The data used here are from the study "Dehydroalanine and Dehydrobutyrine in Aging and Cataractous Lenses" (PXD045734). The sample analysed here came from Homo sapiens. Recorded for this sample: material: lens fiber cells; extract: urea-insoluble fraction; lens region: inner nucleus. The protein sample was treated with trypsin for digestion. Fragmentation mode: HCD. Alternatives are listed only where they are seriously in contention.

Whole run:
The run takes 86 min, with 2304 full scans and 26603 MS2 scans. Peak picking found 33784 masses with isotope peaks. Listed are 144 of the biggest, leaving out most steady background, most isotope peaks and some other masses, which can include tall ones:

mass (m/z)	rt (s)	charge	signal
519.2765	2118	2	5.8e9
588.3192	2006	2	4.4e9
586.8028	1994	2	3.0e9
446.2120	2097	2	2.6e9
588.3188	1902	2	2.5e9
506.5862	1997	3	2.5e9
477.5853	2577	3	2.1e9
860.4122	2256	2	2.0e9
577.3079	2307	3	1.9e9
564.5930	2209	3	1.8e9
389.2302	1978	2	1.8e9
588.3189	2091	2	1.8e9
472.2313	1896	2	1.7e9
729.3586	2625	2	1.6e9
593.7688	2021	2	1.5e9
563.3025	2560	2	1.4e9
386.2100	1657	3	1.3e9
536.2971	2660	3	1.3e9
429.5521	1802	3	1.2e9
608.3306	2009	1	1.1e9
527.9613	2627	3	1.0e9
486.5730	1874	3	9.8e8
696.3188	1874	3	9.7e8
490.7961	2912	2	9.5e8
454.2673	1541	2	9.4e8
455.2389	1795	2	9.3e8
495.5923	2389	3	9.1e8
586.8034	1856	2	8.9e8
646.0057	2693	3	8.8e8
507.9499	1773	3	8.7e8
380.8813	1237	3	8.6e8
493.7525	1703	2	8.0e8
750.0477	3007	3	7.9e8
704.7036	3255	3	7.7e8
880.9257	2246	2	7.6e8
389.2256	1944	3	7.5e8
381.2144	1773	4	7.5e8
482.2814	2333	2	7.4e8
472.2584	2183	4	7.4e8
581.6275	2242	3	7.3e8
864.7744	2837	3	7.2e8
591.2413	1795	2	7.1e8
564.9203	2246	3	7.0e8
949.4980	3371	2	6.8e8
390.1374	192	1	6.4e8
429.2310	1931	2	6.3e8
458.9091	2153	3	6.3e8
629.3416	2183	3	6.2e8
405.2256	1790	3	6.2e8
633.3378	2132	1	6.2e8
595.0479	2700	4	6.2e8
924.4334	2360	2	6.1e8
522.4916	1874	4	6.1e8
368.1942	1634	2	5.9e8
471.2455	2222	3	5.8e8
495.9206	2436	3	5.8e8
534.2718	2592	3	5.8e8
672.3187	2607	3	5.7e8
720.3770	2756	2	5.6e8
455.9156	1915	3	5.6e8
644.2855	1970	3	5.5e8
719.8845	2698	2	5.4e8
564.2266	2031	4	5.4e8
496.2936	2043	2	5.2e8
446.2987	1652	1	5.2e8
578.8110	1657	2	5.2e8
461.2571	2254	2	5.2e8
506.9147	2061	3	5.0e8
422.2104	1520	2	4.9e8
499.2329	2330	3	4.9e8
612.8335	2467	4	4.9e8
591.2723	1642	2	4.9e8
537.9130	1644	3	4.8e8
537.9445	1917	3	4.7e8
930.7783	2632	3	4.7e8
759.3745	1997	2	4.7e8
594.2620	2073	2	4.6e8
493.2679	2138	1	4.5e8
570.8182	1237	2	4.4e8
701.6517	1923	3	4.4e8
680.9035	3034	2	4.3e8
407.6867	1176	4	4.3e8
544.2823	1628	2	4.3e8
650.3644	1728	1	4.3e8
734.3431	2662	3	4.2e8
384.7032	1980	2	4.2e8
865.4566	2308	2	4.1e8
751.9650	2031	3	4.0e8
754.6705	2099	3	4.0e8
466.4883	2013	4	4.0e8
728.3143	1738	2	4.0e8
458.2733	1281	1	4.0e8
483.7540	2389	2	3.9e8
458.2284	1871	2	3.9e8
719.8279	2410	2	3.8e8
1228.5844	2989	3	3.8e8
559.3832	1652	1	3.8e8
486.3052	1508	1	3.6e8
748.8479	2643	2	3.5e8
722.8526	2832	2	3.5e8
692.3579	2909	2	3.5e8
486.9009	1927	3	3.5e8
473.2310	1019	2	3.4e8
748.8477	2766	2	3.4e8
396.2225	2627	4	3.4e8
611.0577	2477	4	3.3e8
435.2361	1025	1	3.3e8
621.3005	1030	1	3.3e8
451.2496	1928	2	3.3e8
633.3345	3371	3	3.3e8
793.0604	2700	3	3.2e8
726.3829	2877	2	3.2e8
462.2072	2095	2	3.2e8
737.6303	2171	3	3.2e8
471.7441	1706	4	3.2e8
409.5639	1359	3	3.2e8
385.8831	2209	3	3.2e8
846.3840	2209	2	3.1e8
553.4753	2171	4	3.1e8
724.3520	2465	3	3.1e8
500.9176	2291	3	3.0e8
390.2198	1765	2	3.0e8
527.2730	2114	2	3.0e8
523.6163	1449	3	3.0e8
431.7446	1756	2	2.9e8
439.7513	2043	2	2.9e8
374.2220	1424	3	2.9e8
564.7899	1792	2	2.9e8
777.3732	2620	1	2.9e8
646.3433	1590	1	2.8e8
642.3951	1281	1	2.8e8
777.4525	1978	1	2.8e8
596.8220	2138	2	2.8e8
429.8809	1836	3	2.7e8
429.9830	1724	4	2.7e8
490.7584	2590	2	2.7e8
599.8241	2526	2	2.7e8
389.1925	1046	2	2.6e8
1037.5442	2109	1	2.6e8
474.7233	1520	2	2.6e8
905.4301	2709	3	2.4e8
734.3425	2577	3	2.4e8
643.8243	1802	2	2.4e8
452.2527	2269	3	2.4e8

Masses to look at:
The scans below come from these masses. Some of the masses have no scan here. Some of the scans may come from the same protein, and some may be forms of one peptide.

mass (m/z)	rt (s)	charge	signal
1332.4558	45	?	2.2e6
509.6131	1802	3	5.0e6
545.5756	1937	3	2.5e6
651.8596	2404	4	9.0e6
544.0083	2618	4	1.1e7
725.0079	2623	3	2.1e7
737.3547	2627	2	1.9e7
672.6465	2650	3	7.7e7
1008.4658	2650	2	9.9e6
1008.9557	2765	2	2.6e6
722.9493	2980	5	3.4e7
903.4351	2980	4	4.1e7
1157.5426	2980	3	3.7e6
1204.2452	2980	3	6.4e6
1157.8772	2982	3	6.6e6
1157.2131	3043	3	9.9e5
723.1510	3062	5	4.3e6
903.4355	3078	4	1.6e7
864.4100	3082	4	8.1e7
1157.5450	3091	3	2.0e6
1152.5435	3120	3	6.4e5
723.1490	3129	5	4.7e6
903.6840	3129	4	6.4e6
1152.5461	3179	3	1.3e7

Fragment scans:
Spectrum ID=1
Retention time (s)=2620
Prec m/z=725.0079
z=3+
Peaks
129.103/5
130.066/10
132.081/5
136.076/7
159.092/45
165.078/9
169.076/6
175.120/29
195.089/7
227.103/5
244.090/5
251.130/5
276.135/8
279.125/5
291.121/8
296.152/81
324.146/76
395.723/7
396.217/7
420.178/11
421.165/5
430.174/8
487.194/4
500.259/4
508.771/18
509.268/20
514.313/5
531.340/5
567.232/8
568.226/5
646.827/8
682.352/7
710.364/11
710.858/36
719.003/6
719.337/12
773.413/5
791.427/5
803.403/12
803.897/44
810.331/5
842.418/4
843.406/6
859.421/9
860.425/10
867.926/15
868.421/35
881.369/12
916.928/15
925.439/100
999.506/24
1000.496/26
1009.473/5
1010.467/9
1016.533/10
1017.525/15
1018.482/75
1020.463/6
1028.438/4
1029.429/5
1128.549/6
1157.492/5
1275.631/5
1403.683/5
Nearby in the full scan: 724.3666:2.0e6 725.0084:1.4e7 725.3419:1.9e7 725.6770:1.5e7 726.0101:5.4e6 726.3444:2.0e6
Fragment annotation:
175.120  y1 +R
531.340  y4 +SLR
395.723  y6 2+ +MQ
1016.533  y8 +PQ[+0.9840]
508.771  y8 2+
646.827  y10 2+ +FQ[+0.9840]
682.352  y11 2+ +A
710.858  y12 2+ +G
803.897  y13 2+ +W
868.421  y14 2+ +E
925.439  y15 2+ +N
1018.482  y16 2+ +W
324.146  b2 +HW
567.232  b4 +NE
810.331  b6 +WG
881.369  b7 +A
1028.438  b8 +F
1157.492  b9 +Q[+0.9840]
514.313  y4-NH3
773.413  y6-NH3
999.506  y8-NH3
500.259  y8-NH3 2+
1128.549  y9-NH3
1275.631  y10-NH3
1403.683  y12-NH3
859.421  y14-H2O 2+
916.928  y15-NH3 2+
1009.473  y16-H2O 2+
420.178  b3-H2O
421.165  b3-NH3
296.152  a2
719.003  parent-H2O 3+
719.337  parent-NH3 3+
227.103  internal-Q[+0.9840]P
276.135  internal-GAF
430.174  internal-WNE
487.194  internal-NEWG
159.092  W immonium
509.268  y8 2+ isotope
Proposed sequence: HWNEWGAFQ[+0.9840]PQ[+0.9840]MQSLRR
ID confidence: toss-up, 45%
Not ruled out: HWNEWGAFQPQ[+0.9840]MQ[+0.9840]SLRR (long shot, 35%); HWNEWGAFQ[+0.9840]PQMQ[+0.9840]SLRR (long shot, 20%)
Localization is not certain.
Source protein: Beta-crystallin B1 (CRYBB1, P53674)

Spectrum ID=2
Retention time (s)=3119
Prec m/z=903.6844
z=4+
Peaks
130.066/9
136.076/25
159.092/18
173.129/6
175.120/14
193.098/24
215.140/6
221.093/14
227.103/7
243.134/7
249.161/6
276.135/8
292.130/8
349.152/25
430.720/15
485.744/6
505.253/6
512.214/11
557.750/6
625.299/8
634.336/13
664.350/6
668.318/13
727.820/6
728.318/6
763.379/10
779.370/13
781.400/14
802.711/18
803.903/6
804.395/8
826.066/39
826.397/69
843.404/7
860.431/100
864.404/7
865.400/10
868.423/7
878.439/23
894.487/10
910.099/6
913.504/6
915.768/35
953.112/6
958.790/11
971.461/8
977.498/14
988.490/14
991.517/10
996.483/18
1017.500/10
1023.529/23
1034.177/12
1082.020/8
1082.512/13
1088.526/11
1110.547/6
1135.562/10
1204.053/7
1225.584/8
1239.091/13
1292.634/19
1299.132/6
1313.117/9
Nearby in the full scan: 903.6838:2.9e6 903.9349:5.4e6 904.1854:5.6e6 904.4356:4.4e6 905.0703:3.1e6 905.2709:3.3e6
Fragment annotation:
175.120  y1 +R
1017.500  y8
1292.634  y10 +FQ
803.903  y13 2+ +WGA
868.423  y14 2+ +E
826.066  y19 3+
864.404  y20 3+ +D
915.768  y22 3+ +PG
958.790  y23 3+ +E
996.483  y24 3+ +L
1034.177  y25 3+ +L
1088.526  y26 3+ +Y
221.093  b2 +GY
349.152  b3 +Q
512.214  b4 +Y
625.299  b5 +L
193.098  a2
276.135  internal-GAF
136.076  Y immonium
159.092  W immonium
826.397  y19 3+ isotope
Proposed sequence: GYQYLLEPGDFRHWNEWGAFQPQ[+0.9840]MQ[+0.9840]SLRR
ID confidence: long shot, 25%
Not ruled out: GYQYLLEPGDFRHWNEWGAFQ[+0.9840]PQ[+0.9840]MQSLRR (long shot, 20%); GYQYLLEPGDFRHWNEWGAFQ[+0.9840]PQMQ[+0.9840]SLRR (long shot, 20%); GYQYLLEPGDFRHWNEWGAFQPQ[+0.9840]MQSLRR picked at isotope +1 (long shot, 10%)
Source protein: Beta-crystallin B1 (CRYBB1, P53674), if the peptide is right

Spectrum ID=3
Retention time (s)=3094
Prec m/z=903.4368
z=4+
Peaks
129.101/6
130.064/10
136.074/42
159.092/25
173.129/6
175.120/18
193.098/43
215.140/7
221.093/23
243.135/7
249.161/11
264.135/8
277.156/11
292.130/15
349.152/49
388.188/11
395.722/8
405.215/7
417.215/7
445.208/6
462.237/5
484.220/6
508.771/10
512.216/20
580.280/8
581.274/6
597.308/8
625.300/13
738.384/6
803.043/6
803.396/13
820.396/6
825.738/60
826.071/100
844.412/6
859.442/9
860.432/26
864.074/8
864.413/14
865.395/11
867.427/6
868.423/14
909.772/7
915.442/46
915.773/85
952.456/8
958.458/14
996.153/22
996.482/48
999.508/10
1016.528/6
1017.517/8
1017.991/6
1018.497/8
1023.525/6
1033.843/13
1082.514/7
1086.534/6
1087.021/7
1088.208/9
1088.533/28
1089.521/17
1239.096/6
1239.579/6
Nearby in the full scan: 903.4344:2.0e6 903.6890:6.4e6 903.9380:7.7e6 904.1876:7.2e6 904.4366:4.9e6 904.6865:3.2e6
Fragment annotation:
175.120  y1 +R
395.722  y6 2+
1016.528  y8 +PQ[+0.9840]
508.771  y8 2+
1017.991  y16 2+
825.738  y19 3+ +FRH
864.074  y20 3+ +D
915.442  y22 3+ +PG
958.458  y23 3+ +E
996.153  y24 3+ +L
1033.843  y25 3+ +L
221.093  b2 +GY
349.152  b3 +Q
512.216  b4 +Y
625.300  b5 +L
738.384  b6 +L
867.427  b7 +E
999.508  y8-NH3
193.098  a2
484.220  a4
597.308  a5
215.140  internal-LE-CO
243.135  internal-LE
249.161  internal-YL-CO
264.135  internal-YQ-CO
277.156  internal-YL
292.130  internal-YQ
405.215  internal-QYL
136.074  Y immonium
159.092  W immonium
826.071  y19 3+ isotope
864.413  y20 3+ isotope
915.773  y22 3+ isotope
996.482  y24 3+ isotope
1018.497  y16 2+ isotope
Proposed sequence: GYQYLLEPGDFRHWNEWGAFQPQ[+0.9840]MQSLRR
ID confidence: likely, 75%
Not ruled out: GYQYLLEPGDFRHWNEWGAFQPQMQ[+0.9840]SLRR (long shot, 20%)
Localization is not certain.
Source protein: Beta-crystallin B1 (CRYBB1, P53674)

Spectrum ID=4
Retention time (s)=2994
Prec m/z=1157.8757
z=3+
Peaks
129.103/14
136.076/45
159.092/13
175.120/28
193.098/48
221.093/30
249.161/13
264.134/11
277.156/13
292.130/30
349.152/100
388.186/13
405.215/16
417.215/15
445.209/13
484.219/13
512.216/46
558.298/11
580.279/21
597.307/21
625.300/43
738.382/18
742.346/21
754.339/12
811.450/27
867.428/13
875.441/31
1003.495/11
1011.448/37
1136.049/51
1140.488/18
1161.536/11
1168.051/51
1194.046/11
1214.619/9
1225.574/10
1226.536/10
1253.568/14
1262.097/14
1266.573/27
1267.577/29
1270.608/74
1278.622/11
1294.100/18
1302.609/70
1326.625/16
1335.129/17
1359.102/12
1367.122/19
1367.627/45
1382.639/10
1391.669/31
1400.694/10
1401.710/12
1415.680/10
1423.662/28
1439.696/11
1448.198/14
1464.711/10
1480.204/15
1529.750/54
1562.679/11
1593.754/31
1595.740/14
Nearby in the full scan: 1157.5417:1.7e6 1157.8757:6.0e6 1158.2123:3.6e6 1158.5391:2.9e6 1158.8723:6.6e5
Fragment annotation:
175.120  y1 +R
875.441  y7
1003.495  y8 +Q
1278.622  y11 +GAF
1464.711  y12 +W
1593.754  y13 +E
1168.051  y18 2+
1302.609  y21 2+ +PGD
1367.122  y22 2+ +E
1423.662  y23 2+ +L
1480.204  y24 2+ +L
221.093  b2 +GY
349.152  b3 +Q
512.216  b4 +Y
625.300  b5 +L
738.382  b6 +L
867.428  b7 +E
1439.696  b12
811.450  y7-CH4SO
1529.750  y13-CH4SO
1136.049  y18-CH4SO 2+
1270.608  y21-CH4SO 2+
1335.129  y22-CH4SO 2+
1391.669  y23-CH4SO 2+
1448.198  y24-CH4SO 2+
1266.573  b11-NH3
193.098  a2
484.219  a4
597.307  a5
249.161  internal-YL-CO
264.134  internal-YQ-CO
277.156  internal-YL
292.130  internal-YQ
405.215  internal-QYL
136.076  Y immonium
159.092  W immonium
1267.577  b11-NH3 isotope
1367.627  y22 2+ isotope
Proposed sequence: GYQYLLEPGDFRHWN[+0.9840]EWGAFQPQM[+15.9949]QSLR picked at isotope +1
ID confidence: very likely, 90%
Source protein: Beta-crystallin B1 (CRYBB1, P53674)

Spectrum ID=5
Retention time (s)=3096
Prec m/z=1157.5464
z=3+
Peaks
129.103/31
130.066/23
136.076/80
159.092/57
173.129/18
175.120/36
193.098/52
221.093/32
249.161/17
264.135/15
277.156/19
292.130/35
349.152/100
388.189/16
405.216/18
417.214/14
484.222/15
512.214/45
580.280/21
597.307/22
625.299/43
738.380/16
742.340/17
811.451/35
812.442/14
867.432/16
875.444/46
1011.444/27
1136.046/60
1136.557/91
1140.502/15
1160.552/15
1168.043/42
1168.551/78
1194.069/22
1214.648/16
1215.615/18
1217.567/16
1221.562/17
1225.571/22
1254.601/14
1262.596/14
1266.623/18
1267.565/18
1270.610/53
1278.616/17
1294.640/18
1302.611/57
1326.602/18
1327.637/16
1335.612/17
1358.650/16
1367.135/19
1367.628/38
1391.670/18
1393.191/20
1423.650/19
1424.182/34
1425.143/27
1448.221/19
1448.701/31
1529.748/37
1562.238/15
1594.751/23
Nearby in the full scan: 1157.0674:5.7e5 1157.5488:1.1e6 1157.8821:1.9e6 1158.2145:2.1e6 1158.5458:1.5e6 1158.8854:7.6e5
Fragment annotation:
175.120  y1 +R
875.444  y7
1278.616  y11
1168.043  y18 2+
1225.571  y19 2+ +D
1302.611  y21 2+ +PG
1367.135  y22 2+ +E
1423.650  y23 2+ +L
221.093  b2 +GY
349.152  b3 +Q
512.214  b4 +Y
625.299  b5 +L
738.380  b6 +L
867.432  b7 +E
1529.748  y13-CH4SO
1136.046  y18-CH4SO 2+
1391.670  y23-CH4SO 2+
193.098  a2
484.222  a4
597.307  a5
405.216  internal-QYL
136.076  Y immonium
159.092  W immonium
1136.557  y18-CH4SO 2+ isotope
1168.551  y18 2+ isotope
1367.628  y22 2+ isotope
Proposed sequence: GYQYLLEPGDFRHWN[+0.9840]EWGAFQPQM[+15.9949]QSLR
ID confidence: toss-up, 55%
Not ruled out: GYQYLLEPGDFRHWNEWGAFQ[+0.9840]PQM[+15.9949]QSLR (long shot, 25%)
Localization is not certain.
Source protein: Beta-crystallin B1 (CRYBB1, P53674), if the peptide is right

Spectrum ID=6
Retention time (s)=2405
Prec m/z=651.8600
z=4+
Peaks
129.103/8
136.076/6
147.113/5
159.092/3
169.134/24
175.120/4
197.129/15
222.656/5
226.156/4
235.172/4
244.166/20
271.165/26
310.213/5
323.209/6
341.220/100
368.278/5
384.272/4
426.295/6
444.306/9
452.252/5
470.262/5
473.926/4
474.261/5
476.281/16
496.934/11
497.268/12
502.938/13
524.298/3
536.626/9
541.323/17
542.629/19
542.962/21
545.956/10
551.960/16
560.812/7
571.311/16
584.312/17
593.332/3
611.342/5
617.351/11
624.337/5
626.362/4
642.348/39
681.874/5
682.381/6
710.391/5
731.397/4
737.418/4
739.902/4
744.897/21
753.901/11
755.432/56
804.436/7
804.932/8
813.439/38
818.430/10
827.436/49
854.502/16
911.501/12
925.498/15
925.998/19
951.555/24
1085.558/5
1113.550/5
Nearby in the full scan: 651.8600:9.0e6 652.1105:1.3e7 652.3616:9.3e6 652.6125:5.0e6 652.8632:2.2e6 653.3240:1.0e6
Fragment annotation:
147.113  y1 +K
244.166  y2 +P
341.220  y3 +P
470.262  y4 +E
571.311  y5 +T
642.348  y6 +A
755.432  y7 +L
854.502  y8 +V
951.555  y9 +P
476.281  y9 2+
593.332  y11 2+ +SF
426.295  b3 +RLR
541.323  b4 +D
271.165  b4 2+
560.812  b8 2+
617.351  b9 2+ +L
681.874  b10 2+ +E
710.391  b11 2+ +G
473.926  b11 3+
753.901  b12 2+ +S
502.938  b12 3+
827.436  b13 2+ +F
551.960  b13 3+
584.312  b14 3+ +P
925.498  b15 2+ +V
129.103  y1-H2O
226.156  y2-H2O
323.209  y3-H2O
452.252  y4-H2O
624.337  y6-H2O
737.418  y7-H2O
524.298  b4-NH3
744.897  b12-H2O 2+
818.430  b13-H2O 2+
169.134  internal-PV-CO
197.129  internal-PV
310.213  internal-PVL
611.342  internal-PVLATE
159.092  W immonium
474.261  b11 3+ isotope
682.381  b10 2+ isotope
925.998  b15 2+ isotope
Proposed sequence: RLRDKQWHLEGSFPVLATEPPK
ID confidence: near certain, 99%
Source protein: Beta-crystallin B1 (CRYBB1, P53674)

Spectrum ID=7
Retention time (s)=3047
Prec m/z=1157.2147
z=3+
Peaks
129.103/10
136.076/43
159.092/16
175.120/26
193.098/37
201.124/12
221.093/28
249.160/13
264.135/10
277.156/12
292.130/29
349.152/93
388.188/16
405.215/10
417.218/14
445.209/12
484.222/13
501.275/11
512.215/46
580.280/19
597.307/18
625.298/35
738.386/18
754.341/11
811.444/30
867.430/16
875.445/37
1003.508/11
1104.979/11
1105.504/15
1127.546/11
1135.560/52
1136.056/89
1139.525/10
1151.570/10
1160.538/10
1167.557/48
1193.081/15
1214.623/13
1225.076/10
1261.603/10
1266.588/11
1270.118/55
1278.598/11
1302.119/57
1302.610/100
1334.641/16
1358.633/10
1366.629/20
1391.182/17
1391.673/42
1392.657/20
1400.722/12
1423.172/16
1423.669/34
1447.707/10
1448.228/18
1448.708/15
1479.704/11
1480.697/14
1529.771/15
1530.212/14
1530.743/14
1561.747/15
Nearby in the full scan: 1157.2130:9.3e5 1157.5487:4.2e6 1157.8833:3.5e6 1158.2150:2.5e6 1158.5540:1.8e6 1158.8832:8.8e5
Fragment annotation:
175.120  y1 +R
875.445  y7
1003.508  y8 +Q
1167.557  y18 2+
1225.076  y19 2+ +D
1302.119  y21 2+ +PG
1366.629  y22 2+ +E
1423.172  y23 2+ +L
1479.704  y24 2+ +L
221.093  b2 +GY
349.152  b3 +Q
512.215  b4 +Y
625.298  b5 +L
738.386  b6 +L
867.430  b7 +E
1160.538  b19 2+
811.444  y7-CH4SO
1261.603  y11-NH3
1400.722  y12-CH4SO
1135.560  y18-CH4SO 2+
1270.118  y21-CH4SO 2+
1391.182  y23-CH4SO 2+
1447.707  y24-CH4SO 2+
193.098  a2
484.222  a4
597.307  a5
201.124  internal-SL
249.160  internal-YL-CO
264.135  internal-YQ-CO
277.156  internal-YL
292.130  internal-YQ
405.215  internal-QYL
136.076  Y immonium
159.092  W immonium
1136.056  y18-CH4SO 2+ isotope
1302.610  y21 2+ isotope
1391.673  y23-CH4SO 2+ isotope
1423.669  y23 2+ isotope
Proposed sequence: GYQYLLEPGDFRHWNEWGAFQPQM[+15.9949]QSLR
ID confidence: very likely, 90%
Source protein: Beta-crystallin B1 (CRYBB1, P53674)

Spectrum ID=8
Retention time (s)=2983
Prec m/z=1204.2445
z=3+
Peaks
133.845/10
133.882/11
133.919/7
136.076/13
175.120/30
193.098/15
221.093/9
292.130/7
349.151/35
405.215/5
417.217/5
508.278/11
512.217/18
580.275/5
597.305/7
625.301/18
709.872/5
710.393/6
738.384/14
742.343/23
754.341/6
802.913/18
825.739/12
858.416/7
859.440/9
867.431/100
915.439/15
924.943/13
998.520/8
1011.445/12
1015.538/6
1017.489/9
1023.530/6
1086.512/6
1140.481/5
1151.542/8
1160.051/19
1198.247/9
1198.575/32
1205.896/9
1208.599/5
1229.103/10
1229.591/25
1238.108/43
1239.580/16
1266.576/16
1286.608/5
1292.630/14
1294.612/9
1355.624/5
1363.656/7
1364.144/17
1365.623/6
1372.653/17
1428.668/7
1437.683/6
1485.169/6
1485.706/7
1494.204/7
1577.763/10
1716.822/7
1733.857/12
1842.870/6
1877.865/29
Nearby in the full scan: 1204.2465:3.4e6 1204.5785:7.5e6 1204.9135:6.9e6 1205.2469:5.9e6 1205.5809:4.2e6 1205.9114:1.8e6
Against scan 7, this peptide measures about 141.09 Da heavier. Shared peaks include scan 7's b2, b3, b4, b5, b6, b7 and y1. Moved by the same mass, divided by the ion's charge: that scan's y18 2+ to 1238.108 (y19 2+ here), y21 2+ to 1372.653 (y22 2+ here).
Fragment annotation:
175.120  y1 +R
508.278  y8 2+
709.872  y12 2+
802.913  y13 2+ +W
1733.857  y14 +E
924.943  y15 2+ +N[+0.9840]
1086.512  y17 2+ +HW
1238.108  y19 2+ +FR
1372.653  y22 2+ +PGD
221.093  b2 +GY
349.151  b3 +Q
512.217  b4 +Y
625.301  b5 +L
738.384  b6 +L
867.431  b7 +E
1877.865  b15
998.520  y8-NH3
1716.822  y14-NH3
1229.103  y19-H2O 2+
1229.591  y19-NH3 2+
1286.608  y20-H2O 2+
1363.656  y22-H2O 2+
1364.144  y22-NH3 2+
1428.668  y23-NH3 2+
1266.576  b11-NH3
193.098  a2
597.305  a5
710.393  a6
1198.247  parent-H2O 3+
1198.575  parent-NH3 3+
292.130  internal-YQ
405.215  internal-QYL
136.076  Y immonium
Proposed sequence: GYQYLLEPGDFRHWN[+0.9840]EWGAFQPQMQSLRR
ID confidence: near certain, 98%
Source protein: Beta-crystallin B1 (CRYBB1, P53674)

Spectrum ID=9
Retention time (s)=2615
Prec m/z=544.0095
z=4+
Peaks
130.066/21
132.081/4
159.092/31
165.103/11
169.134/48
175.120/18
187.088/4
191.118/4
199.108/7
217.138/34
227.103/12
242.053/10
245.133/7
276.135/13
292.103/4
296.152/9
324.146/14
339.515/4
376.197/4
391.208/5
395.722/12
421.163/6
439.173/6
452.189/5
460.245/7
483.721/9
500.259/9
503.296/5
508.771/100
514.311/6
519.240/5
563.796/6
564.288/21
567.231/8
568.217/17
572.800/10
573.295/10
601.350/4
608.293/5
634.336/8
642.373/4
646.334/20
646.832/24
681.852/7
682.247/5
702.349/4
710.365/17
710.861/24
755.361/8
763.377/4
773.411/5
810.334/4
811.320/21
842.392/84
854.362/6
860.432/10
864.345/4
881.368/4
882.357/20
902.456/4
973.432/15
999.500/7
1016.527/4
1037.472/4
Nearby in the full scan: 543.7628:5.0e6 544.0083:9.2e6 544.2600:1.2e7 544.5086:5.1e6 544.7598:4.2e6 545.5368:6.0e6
Fragment annotation:
175.120  y1 +R
395.722  y6 2+
460.245  y7 2+ +Q[+0.9840]
1016.527  y8 +P
508.771  y8 2+
339.515  y8 3+
572.800  y9 2+ +Q
646.334  y10 2+ +F
681.852  y11 2+ +A
710.365  y12 2+ +G
324.146  b2 +HW
439.173  b3 +N[+0.9840]
568.217  b4 +E
811.320  b6 +WG
882.357  b7 +A
514.311  y4-NH3
642.373  y5-NH3
773.411  y6-NH3
902.456  y7-NH3
999.500  y8-NH3
500.259  y8-NH3 2+
563.796  y9-H2O 2+
564.288  y9-NH3 2+
421.163  b3-H2O
864.345  b7-H2O
296.152  a2
854.362  a7
199.108  internal-PQ[+0.9840]-CO
227.103  internal-PQ[+0.9840]
276.135  internal-FQ
159.092  W immonium
646.832  y10 2+ isotope
710.861  y12 2+ isotope
Proposed sequence: HWN[+0.9840]EWGAFQPQ[+0.9840]MQSLRR
ID confidence: near certain, 98%
Source protein: Beta-crystallin B1 (CRYBB1, P53674)

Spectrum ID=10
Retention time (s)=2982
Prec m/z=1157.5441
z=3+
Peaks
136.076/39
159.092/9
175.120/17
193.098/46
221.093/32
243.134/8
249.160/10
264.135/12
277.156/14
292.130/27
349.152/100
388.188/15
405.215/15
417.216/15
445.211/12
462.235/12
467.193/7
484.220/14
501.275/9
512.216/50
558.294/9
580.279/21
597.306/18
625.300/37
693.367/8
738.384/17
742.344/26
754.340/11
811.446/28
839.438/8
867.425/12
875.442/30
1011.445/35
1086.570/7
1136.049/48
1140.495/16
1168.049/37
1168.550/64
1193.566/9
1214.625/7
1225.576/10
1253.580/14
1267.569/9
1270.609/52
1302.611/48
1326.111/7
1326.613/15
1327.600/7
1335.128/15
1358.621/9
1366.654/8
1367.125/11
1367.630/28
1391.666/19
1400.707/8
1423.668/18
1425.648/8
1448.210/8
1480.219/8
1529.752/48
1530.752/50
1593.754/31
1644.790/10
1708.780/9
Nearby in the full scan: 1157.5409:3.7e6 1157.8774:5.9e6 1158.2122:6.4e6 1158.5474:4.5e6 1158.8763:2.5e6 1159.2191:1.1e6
Compared with scan 7, the neutral mass is about 0.99 Da heavier. Recurring here: scan 7's b2, b3, b4, b5, b6, b7, y1 and y7. Moved by the same mass, divided by the ion's charge: scan 7's y18 2+ to 1168.049, y21 2+ to 1302.611, y22 2+ to 1367.125, y23 2+ to 1423.668, y24 2+ to 1480.219.
Fragment annotation:
175.120  y1 +R
875.442  y7
1593.754  y13
1708.780  y14 +N[+0.9840]
1168.049  y18 2+
1302.611  y21 2+ +PGD
1367.125  y22 2+ +E
1423.668  y23 2+ +L
1480.219  y24 2+ +L
221.093  b2 +GY
349.152  b3 +Q
512.216  b4 +Y
625.300  b5 +L
738.384  b6 +L
867.425  b7 +E
811.446  y7-CH4SO
1086.570  y9-CH4SO
1214.625  y11-CH4SO
1400.707  y12-CH4SO
1529.752  y13-CH4SO
1644.790  y14-CH4SO
1136.049  y18-CH4SO 2+
1270.609  y21-CH4SO 2+
1335.128  y22-CH4SO 2+
1391.666  y23-CH4SO 2+
1448.210  y24-CH4SO 2+
193.098  a2
484.220  a4
597.306  a5
839.438  a7
243.134  internal-LE
249.160  internal-YL-CO
264.135  internal-YQ-CO
277.156  internal-YL
292.130  internal-YQ
405.215  internal-QYL
136.076  Y immonium
159.092  W immonium
1168.550  y18 2+ isotope
1367.630  y22 2+ isotope
1530.752  y13-CH4SO isotope
Proposed sequence: GYQYLLEPGDFRHWN[+0.9840]EWGAFQPQM[+15.9949]QSLR
ID confidence: likely, 75%
Not ruled out: GYQYLLEPGDFRHWN[+0.9840]EWGAFQP[+15.9949]QMQSLR (long shot, 10%); GYQYLLEPGDFRHWNEWGAFQ[+0.9840]PQM[+15.9949]QSLR (long shot, 5%)
Localization is not certain.
Source protein: Beta-crystallin B1 (CRYBB1, P53674)

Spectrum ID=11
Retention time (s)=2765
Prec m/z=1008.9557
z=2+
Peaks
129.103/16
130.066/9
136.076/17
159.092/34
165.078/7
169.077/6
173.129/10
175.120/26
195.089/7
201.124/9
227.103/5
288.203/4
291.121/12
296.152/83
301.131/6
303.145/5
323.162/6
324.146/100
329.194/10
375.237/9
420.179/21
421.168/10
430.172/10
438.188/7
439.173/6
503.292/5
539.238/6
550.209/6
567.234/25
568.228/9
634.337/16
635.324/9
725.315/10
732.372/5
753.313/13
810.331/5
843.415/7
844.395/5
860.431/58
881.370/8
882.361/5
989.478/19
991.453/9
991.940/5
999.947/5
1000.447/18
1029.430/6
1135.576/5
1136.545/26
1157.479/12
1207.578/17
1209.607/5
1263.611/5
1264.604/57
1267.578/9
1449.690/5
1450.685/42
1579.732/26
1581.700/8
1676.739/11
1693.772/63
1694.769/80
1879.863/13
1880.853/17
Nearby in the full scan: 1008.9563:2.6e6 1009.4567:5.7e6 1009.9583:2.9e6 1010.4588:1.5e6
Against scan 9, the neutral mass is about 156.11 Da lighter. The peaks in common include that scan's b2 and y1. Moved by the same mass: that scan's y8 to 860.431 (y7 here).
Fragment annotation:
175.120  y1 +R
288.203  y2 +L
375.237  y3 +S
503.292  y4 +Q
634.337  y5 +M
860.431  y7 +PQ[+0.9840]
989.478  y8 +Q[+0.9840]
1136.545  y9 +F
1207.578  y10 +A
1264.604  y11 +G
1450.685  y12 +W
1579.732  y13 +E
1693.772  y14 +N
1879.863  y15 +W
324.146  b2 +HW
438.188  b3 +N
567.234  b4 +E
753.313  b5 +W
810.331  b6 +G
881.370  b7 +A
1157.479  b9 +FQ[+0.9840]
843.415  y7-NH3
1676.739  y14-NH3
420.179  b3-H2O
421.168  b3-NH3
550.209  b4-NH3
296.152  a2
539.238  a4
725.315  a5
999.947  parent-H2O 2+
1000.447  parent-NH3 2+
173.129  internal-SL-CO
201.124  internal-SL
227.103  internal-Q[+0.9840]P
301.131  internal-WN
430.172  internal-WNE
159.092  W immonium
1694.769  y14 isotope
1880.853  y15 isotope
Proposed sequence: HWNEWGAFQ[+0.9840]PQ[+0.9840]MQSLR
ID confidence: very likely, 95%
Source protein: Beta-crystallin B1 (CRYBB1, P53674)

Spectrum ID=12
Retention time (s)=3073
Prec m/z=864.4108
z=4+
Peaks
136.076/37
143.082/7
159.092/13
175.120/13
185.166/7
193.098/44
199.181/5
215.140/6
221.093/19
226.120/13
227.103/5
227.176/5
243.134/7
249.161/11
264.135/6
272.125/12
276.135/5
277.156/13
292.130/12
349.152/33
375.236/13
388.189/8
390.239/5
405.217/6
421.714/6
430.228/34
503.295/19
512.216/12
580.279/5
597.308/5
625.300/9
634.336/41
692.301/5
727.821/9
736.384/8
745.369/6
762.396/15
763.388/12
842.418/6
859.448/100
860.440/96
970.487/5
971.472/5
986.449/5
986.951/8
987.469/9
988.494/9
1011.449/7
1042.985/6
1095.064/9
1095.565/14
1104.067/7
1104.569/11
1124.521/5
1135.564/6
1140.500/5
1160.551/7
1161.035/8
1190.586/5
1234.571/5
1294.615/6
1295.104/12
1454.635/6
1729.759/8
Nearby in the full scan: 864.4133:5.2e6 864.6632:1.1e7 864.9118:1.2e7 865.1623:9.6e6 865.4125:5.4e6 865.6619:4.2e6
Relative to scan 8, this peptide measures about 156.10 Da lighter. Recurring here: that scan's b2, b3, b4, b5 and y1. Shifted by that mass, divided by the ion's charge: that scan's y8 2+ to 430.228 (y7 2+ here).
Fragment annotation:
175.120  y1 +R
375.236  y3 +SL
503.295  y4 +Q
634.336  y5 +M
762.396  y6 +Q
859.448  y7 +P
430.228  y7 2+
988.494  y8 +Q[+0.9840]
1135.564  y9 +F
221.093  b2 +GY
349.152  b3 +Q
512.216  b4 +Y
625.300  b5 +L
745.369  y6-NH3
842.418  y7-NH3
421.714  y7-NH3 2+
970.487  y8-H2O
971.472  y8-NH3
193.098  a2
597.308  a5
199.181  internal-LL-CO
215.140  internal-LE-CO
226.120  internal-PQ
227.103  internal-EP
227.176  internal-LL
243.134  internal-LE
249.161  internal-YL-CO
264.135  internal-YQ-CO
276.135  internal-GAF
277.156  internal-YL
292.130  internal-YQ
390.239  internal-YLL
405.217  internal-QYL
136.076  Y immonium
159.092  W immonium
Proposed sequence: GYQYLLEPGDFRHWNEWGAFQ[+0.9840]PQMQSLR
ID confidence: likely, 80%
Not ruled out: GYQYLLEPGDFRHWN[+0.9840]EWGAFQPQMQSLR (long shot, 5%)
Localization is not certain.
Source protein: Beta-crystallin B1 (CRYBB1, P53674)

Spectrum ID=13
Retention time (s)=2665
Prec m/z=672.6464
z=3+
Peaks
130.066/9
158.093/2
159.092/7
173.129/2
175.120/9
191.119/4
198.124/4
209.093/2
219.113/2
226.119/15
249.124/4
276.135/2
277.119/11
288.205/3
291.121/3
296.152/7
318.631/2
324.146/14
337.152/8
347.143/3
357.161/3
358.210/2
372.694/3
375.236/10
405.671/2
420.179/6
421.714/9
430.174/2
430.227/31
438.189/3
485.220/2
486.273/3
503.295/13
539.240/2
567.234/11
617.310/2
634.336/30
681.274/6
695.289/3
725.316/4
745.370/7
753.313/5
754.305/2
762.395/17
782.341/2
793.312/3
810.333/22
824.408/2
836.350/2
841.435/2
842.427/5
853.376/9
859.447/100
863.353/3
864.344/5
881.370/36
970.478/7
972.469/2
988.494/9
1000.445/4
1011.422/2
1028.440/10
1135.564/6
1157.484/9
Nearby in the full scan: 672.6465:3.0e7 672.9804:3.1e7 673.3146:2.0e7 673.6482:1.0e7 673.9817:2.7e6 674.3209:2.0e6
Relative to scan 11, the neutral mass is about 0.98 Da lighter. Recurring here: that scan's b6, b7, b9, y1, y2, y3, y4 and y5. Moved by the same mass: that scan's y7 to 859.447, y8 to 988.494, y9 to 1135.564.
Fragment annotation:
175.120  y1 +R
288.205  y2 +L
375.236  y3 +S
503.295  y4 +Q
634.336  y5 +M
762.395  y6 +Q
859.447  y7 +P
430.227  y7 2+
988.494  y8 +Q[+0.9840]
1135.564  y9 +F
324.146  b2 +HW
438.189  b3 +N
567.234  b4 +E
753.313  b5 +W
810.333  b6 +G
405.671  b6 2+
881.370  b7 +A
1028.440  b8 +F
1157.484  b9 +Q[+0.9840]
158.093  y1-NH3
358.210  y3-NH3
486.273  y4-NH3
617.310  y5-NH3
745.370  y6-NH3
372.694  y6-H2O 2+
841.435  y7-H2O
842.427  y7-NH3
421.714  y7-NH3 2+
970.478  y8-H2O
420.179  b3-H2O
793.312  b6-NH3
863.353  b7-H2O
864.344  b7-NH3
1011.422  b8-NH3
296.152  a2
539.240  a4
725.316  a5
782.341  a6
853.376  a7
1000.445  a8
191.119  internal-AF-CO
198.124  internal-PQ-CO
219.113  internal-AF
226.119  internal-PQ
249.124  internal-FQ[+0.9840]-CO
276.135  internal-GAF
277.119  internal-FQ[+0.9840]
357.161  internal-PQM
430.174  internal-WNE
485.220  internal-PQMQ
159.092  W immonium
Proposed sequence: HWNEWGAFQ[+0.9840]PQMQSLR
ID confidence: near certain, 99%
Source protein: Beta-crystallin B1 (CRYBB1, P53674)

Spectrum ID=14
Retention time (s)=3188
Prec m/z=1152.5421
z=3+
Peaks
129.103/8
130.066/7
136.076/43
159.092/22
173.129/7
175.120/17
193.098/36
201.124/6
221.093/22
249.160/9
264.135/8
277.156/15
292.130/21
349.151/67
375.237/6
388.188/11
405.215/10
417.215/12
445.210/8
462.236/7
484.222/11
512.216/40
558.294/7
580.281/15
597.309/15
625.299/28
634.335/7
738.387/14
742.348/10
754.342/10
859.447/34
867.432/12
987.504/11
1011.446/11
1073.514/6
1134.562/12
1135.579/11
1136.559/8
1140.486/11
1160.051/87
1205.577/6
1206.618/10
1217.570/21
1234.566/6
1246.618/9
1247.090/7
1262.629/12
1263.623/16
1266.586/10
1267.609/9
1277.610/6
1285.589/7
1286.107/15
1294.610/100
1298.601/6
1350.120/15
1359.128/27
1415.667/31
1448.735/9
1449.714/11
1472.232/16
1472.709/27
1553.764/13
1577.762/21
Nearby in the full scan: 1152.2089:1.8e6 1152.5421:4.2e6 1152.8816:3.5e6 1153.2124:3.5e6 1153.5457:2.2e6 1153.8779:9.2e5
Fragment annotation:
175.120  y1 +R
375.237  y3 +SL
634.335  y5 +MQ
859.447  y7 +PQ
987.504  y8 +Q
1134.562  y9 +F
1262.629  y11 +GA
1448.735  y12 +W
1577.762  y13 +E
1160.051  y18 2+
1217.570  y19 2+ +D
1294.610  y21 2+ +PG
1359.128  y22 2+ +E
1415.667  y23 2+ +L
1472.232  y24 2+ +L
1553.764  y25 2+ +Y
221.093  b2 +GY
349.151  b3 +Q
512.216  b4 +Y
625.299  b5 +L
738.387  b6 +L
867.432  b7 +E
1234.566  b20 2+
1298.601  b21 2+ +Q
1285.589  y21-H2O 2+
1286.107  y21-NH3 2+
1350.120  y22-H2O 2+
1266.586  b11-NH3
193.098  a2
484.222  a4
597.309  a5
173.129  internal-SL-CO
201.124  internal-SL
249.160  internal-YL-CO
264.135  internal-YQ-CO
277.156  internal-YL
292.130  internal-YQ
405.215  internal-QYL
136.076  Y immonium
159.092  W immonium
1263.623  y11 isotope
Proposed sequence: GYQYLLEPGDFRHWN[+0.9840]EWGAFQPQMQSLR picked at isotope +1
ID confidence: very likely, 90%
Source protein: Beta-crystallin B1 (CRYBB1, P53674)

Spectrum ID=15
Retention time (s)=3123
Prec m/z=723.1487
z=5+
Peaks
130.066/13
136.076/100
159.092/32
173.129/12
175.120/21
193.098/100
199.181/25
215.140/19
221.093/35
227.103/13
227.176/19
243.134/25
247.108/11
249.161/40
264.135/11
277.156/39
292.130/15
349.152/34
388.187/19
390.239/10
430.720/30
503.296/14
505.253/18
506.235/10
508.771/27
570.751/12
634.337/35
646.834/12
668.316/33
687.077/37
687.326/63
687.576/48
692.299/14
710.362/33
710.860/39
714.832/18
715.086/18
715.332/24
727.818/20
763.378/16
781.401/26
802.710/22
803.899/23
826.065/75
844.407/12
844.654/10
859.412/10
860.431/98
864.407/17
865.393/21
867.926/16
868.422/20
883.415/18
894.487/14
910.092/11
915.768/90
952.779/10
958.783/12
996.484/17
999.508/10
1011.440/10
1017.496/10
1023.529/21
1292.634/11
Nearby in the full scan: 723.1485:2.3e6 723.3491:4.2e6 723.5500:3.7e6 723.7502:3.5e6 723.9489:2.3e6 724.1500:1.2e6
Fragment annotation:
175.120  y1 +R
508.771  y8 2+
1292.634  y10 +FQ[+0.9840]
646.834  y10 2+
710.860  y12 2+ +GA
803.899  y13 2+ +W
868.422  y14 2+ +E
826.065  y19 3+
864.407  y20 3+ +D
883.415  y21 3+ +G
915.768  y22 3+ +P
958.783  y23 3+ +E
996.484  y24 3+ +L
221.093  b2 +GY
349.152  b3 +Q
999.508  y8-NH3
859.412  y14-H2O 2+
193.098  a2
199.181  internal-LL-CO
215.140  internal-LE-CO
227.103  internal-EP
227.176  internal-LL
243.134  internal-LE
249.161  internal-YL-CO
264.135  internal-YQ-CO
277.156  internal-YL
292.130  internal-YQ
390.239  internal-YLL
136.076  Y immonium
159.092  W immonium
Proposed sequence: GYQYLLEPGDFRHWNEWGAFQ[+0.9840]PQMQ[+0.9840]SLRR
ID confidence: toss-up, 50%
Not ruled out: GYQYLLEPGDFRHWNEWGAFQ[+0.9840]PQ[+0.9840]MQSLRR (toss-up, 40%)
Localization is not certain.
Source protein: Beta-crystallin B1 (CRYBB1, P53674)

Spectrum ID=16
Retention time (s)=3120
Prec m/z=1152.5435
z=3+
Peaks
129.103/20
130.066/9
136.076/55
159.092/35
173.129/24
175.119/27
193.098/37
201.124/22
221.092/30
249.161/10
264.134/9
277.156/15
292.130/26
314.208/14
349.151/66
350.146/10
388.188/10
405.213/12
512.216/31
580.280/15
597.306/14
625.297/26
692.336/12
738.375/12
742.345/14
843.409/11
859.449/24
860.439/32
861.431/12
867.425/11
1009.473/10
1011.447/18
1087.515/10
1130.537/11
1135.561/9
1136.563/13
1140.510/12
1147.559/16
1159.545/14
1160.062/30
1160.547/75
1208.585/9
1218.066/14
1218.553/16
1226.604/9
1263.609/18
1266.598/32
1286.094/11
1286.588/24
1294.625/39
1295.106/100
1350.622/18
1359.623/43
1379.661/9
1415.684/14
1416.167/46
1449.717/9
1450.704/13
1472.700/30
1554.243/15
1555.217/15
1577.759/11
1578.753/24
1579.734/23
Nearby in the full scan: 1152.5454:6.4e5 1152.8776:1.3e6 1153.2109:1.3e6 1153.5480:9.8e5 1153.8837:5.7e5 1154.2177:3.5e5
Fragment annotation:
175.119  y1 +R
860.439  y7
1135.561  y9 +FQ
1263.609  y11 +GA
1449.717  y12 +W
1578.753  y13 +E
1160.547  y18 2+
1218.066  y19 2+ +D
1295.106  y21 2+ +PG
1359.623  y22 2+ +E
1416.167  y23 2+ +L
1472.700  y24 2+ +L
1554.243  y25 2+ +Y
221.092  b2 +GY
349.151  b3 +Q
512.216  b4 +Y
625.297  b5 +L
738.375  b6 +L
867.425  b7 +E
843.409  y7-NH3
1286.094  y21-H2O 2+
1286.588  y21-NH3 2+
1350.622  y22-H2O 2+
193.098  a2
597.306  a5
173.129  internal-SL-CO
201.124  internal-SL
249.161  internal-YL-CO
264.134  internal-YQ-CO
277.156  internal-YL
292.130  internal-YQ
405.213  internal-QYL
136.076  Y immonium
159.092  W immonium
1136.563  y9 isotope
Proposed sequence: GYQYLLEPGDFRHWN[+0.9840]EWGAFQPQMQ[+0.9840]SLR
ID confidence: toss-up, 50%
Not ruled out: GYQYLLEPGDFRHWN[+0.9840]EWGAFQPQ[+0.9840]MQSLR (toss-up, 40%)
Localization is not certain.
Source protein: Beta-crystallin B1 (CRYBB1, P53674)

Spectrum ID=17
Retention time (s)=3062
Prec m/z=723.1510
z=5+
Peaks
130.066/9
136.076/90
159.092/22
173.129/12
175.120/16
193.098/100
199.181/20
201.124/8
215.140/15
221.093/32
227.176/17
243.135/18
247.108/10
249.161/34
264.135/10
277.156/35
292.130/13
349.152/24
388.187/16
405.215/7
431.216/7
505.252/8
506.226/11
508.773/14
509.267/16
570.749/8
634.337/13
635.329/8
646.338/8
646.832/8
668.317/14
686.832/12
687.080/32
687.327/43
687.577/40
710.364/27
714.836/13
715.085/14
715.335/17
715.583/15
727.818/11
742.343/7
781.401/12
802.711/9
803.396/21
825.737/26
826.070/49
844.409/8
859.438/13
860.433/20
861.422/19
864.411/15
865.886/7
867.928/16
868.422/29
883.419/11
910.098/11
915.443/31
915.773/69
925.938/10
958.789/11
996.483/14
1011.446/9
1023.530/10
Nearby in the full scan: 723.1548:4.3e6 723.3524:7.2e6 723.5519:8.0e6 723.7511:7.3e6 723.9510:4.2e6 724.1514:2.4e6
Fragment annotation:
175.120  y1 +R
508.773  y8 2+
646.338  y10 2+ +FQ
710.364  y12 2+ +GA
803.396  y13 2+ +W
867.928  y14 2+ +E
825.737  y19 3+
915.443  y22 3+ +PGD
221.093  b2 +GY
349.152  b3 +Q
193.098  a2
405.215  internal-QYL
136.076  Y immonium
159.092  W immonium
826.070  y19 3+ isotope
868.422  y14 2+ isotope
915.773  y22 3+ isotope
Proposed sequence: GYQYLLEPGDFRHWNEWGAFQPQMQ[+0.9840]SLRR picked at isotope +1
ID confidence: very likely, 85%
Source protein: Beta-crystallin B1 (CRYBB1, P53674)

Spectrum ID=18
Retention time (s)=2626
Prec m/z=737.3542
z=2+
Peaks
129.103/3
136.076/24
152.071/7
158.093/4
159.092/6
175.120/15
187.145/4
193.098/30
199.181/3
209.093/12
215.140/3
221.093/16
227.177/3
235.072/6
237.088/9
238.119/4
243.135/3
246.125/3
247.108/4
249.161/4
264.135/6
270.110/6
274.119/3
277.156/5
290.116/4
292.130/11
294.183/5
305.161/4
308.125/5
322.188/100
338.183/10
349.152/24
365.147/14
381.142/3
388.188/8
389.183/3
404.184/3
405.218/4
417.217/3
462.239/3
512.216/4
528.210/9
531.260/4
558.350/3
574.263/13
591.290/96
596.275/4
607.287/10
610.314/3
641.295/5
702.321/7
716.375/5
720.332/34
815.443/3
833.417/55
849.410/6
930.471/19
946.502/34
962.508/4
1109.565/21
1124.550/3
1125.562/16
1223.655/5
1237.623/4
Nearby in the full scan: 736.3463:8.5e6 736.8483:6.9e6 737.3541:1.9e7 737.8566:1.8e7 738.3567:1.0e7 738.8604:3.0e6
Fragment annotation: no ion series assigned
Proposed sequence: not identified

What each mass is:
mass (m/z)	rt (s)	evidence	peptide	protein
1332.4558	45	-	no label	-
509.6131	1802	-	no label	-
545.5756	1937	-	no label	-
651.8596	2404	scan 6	RLRDKQWHLEGSFPVLATEPPK	CRYBB1
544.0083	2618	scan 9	HWN[+0.9840]EWGAFQPQ[+0.9840]MQSLRR	CRYBB1
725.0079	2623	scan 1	HWNEWGAFQ[+0.9840]PQ[+0.9840]MQSLRR (site uncertain)	CRYBB1
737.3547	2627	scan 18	no label	-
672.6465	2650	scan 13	HWNEWGAFQ[+0.9840]PQMQSLR	CRYBB1
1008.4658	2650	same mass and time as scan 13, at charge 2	HWNEWGAFQ[+0.9840]PQMQSLR	CRYBB1
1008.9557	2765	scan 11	HWNEWGAFQ[+0.9840]PQ[+0.9840]MQSLR	CRYBB1
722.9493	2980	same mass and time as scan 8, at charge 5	GYQYLLEPGDFRHWN[+0.9840]EWGAFQPQMQSLRR	CRYBB1
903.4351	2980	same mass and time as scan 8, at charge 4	GYQYLLEPGDFRHWN[+0.9840]EWGAFQPQMQSLRR	CRYBB1
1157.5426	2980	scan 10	GYQYLLEPGDFRHWN[+0.9840]EWGAFQPQM[+15.9949]QSLR (site uncertain)	CRYBB1
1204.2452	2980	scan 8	GYQYLLEPGDFRHWN[+0.9840]EWGAFQPQMQSLRR	CRYBB1
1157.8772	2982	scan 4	GYQYLLEPGDFRHWN[+0.9840]EWGAFQPQM[+15.9949]QSLR picked at isotope +1	CRYBB1
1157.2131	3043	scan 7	GYQYLLEPGDFRHWNEWGAFQPQM[+15.9949]QSLR	CRYBB1
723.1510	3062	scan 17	GYQYLLEPGDFRHWNEWGAFQPQMQ[+0.9840]SLRR picked at isotope +1	CRYBB1
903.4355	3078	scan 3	GYQYLLEPGDFRHWNEWGAFQPQ[+0.9840]MQSLRR (site uncertain)	CRYBB1
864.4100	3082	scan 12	GYQYLLEPGDFRHWNEWGAFQ[+0.9840]PQMQSLR (site uncertain)	CRYBB1
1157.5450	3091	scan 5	GYQYLLEPGDFRHWN[+0.9840]EWGAFQPQM[+15.9949]QSLR (uncertain)	CRYBB1, if the peptide is right
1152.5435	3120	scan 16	GYQYLLEPGDFRHWN[+0.9840]EWGAFQPQMQ[+0.9840]SLR (site uncertain)	CRYBB1
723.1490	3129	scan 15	GYQYLLEPGDFRHWNEWGAFQ[+0.9840]PQMQ[+0.9840]SLRR (site uncertain)	CRYBB1
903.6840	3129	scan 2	GYQYLLEPGDFRHWNEWGAFQPQ[+0.9840]MQ[+0.9840]SLRR (only a guess)	CRYBB1, if the peptide is right
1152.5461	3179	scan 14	GYQYLLEPGDFRHWN[+0.9840]EWGAFQPQMQSLR picked at isotope +1	CRYBB1

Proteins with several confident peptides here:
- Scans 1, 3, 4, 6, 7, 8, 9, 10, 11, 12, 13, 14, 15, 16 and 17: 5 peptides of Beta-crystallin B1 (CRYBB1, P53674). These scans cover residues 203-252 of its 252 residues. Scans 2 and 5 may belong here too.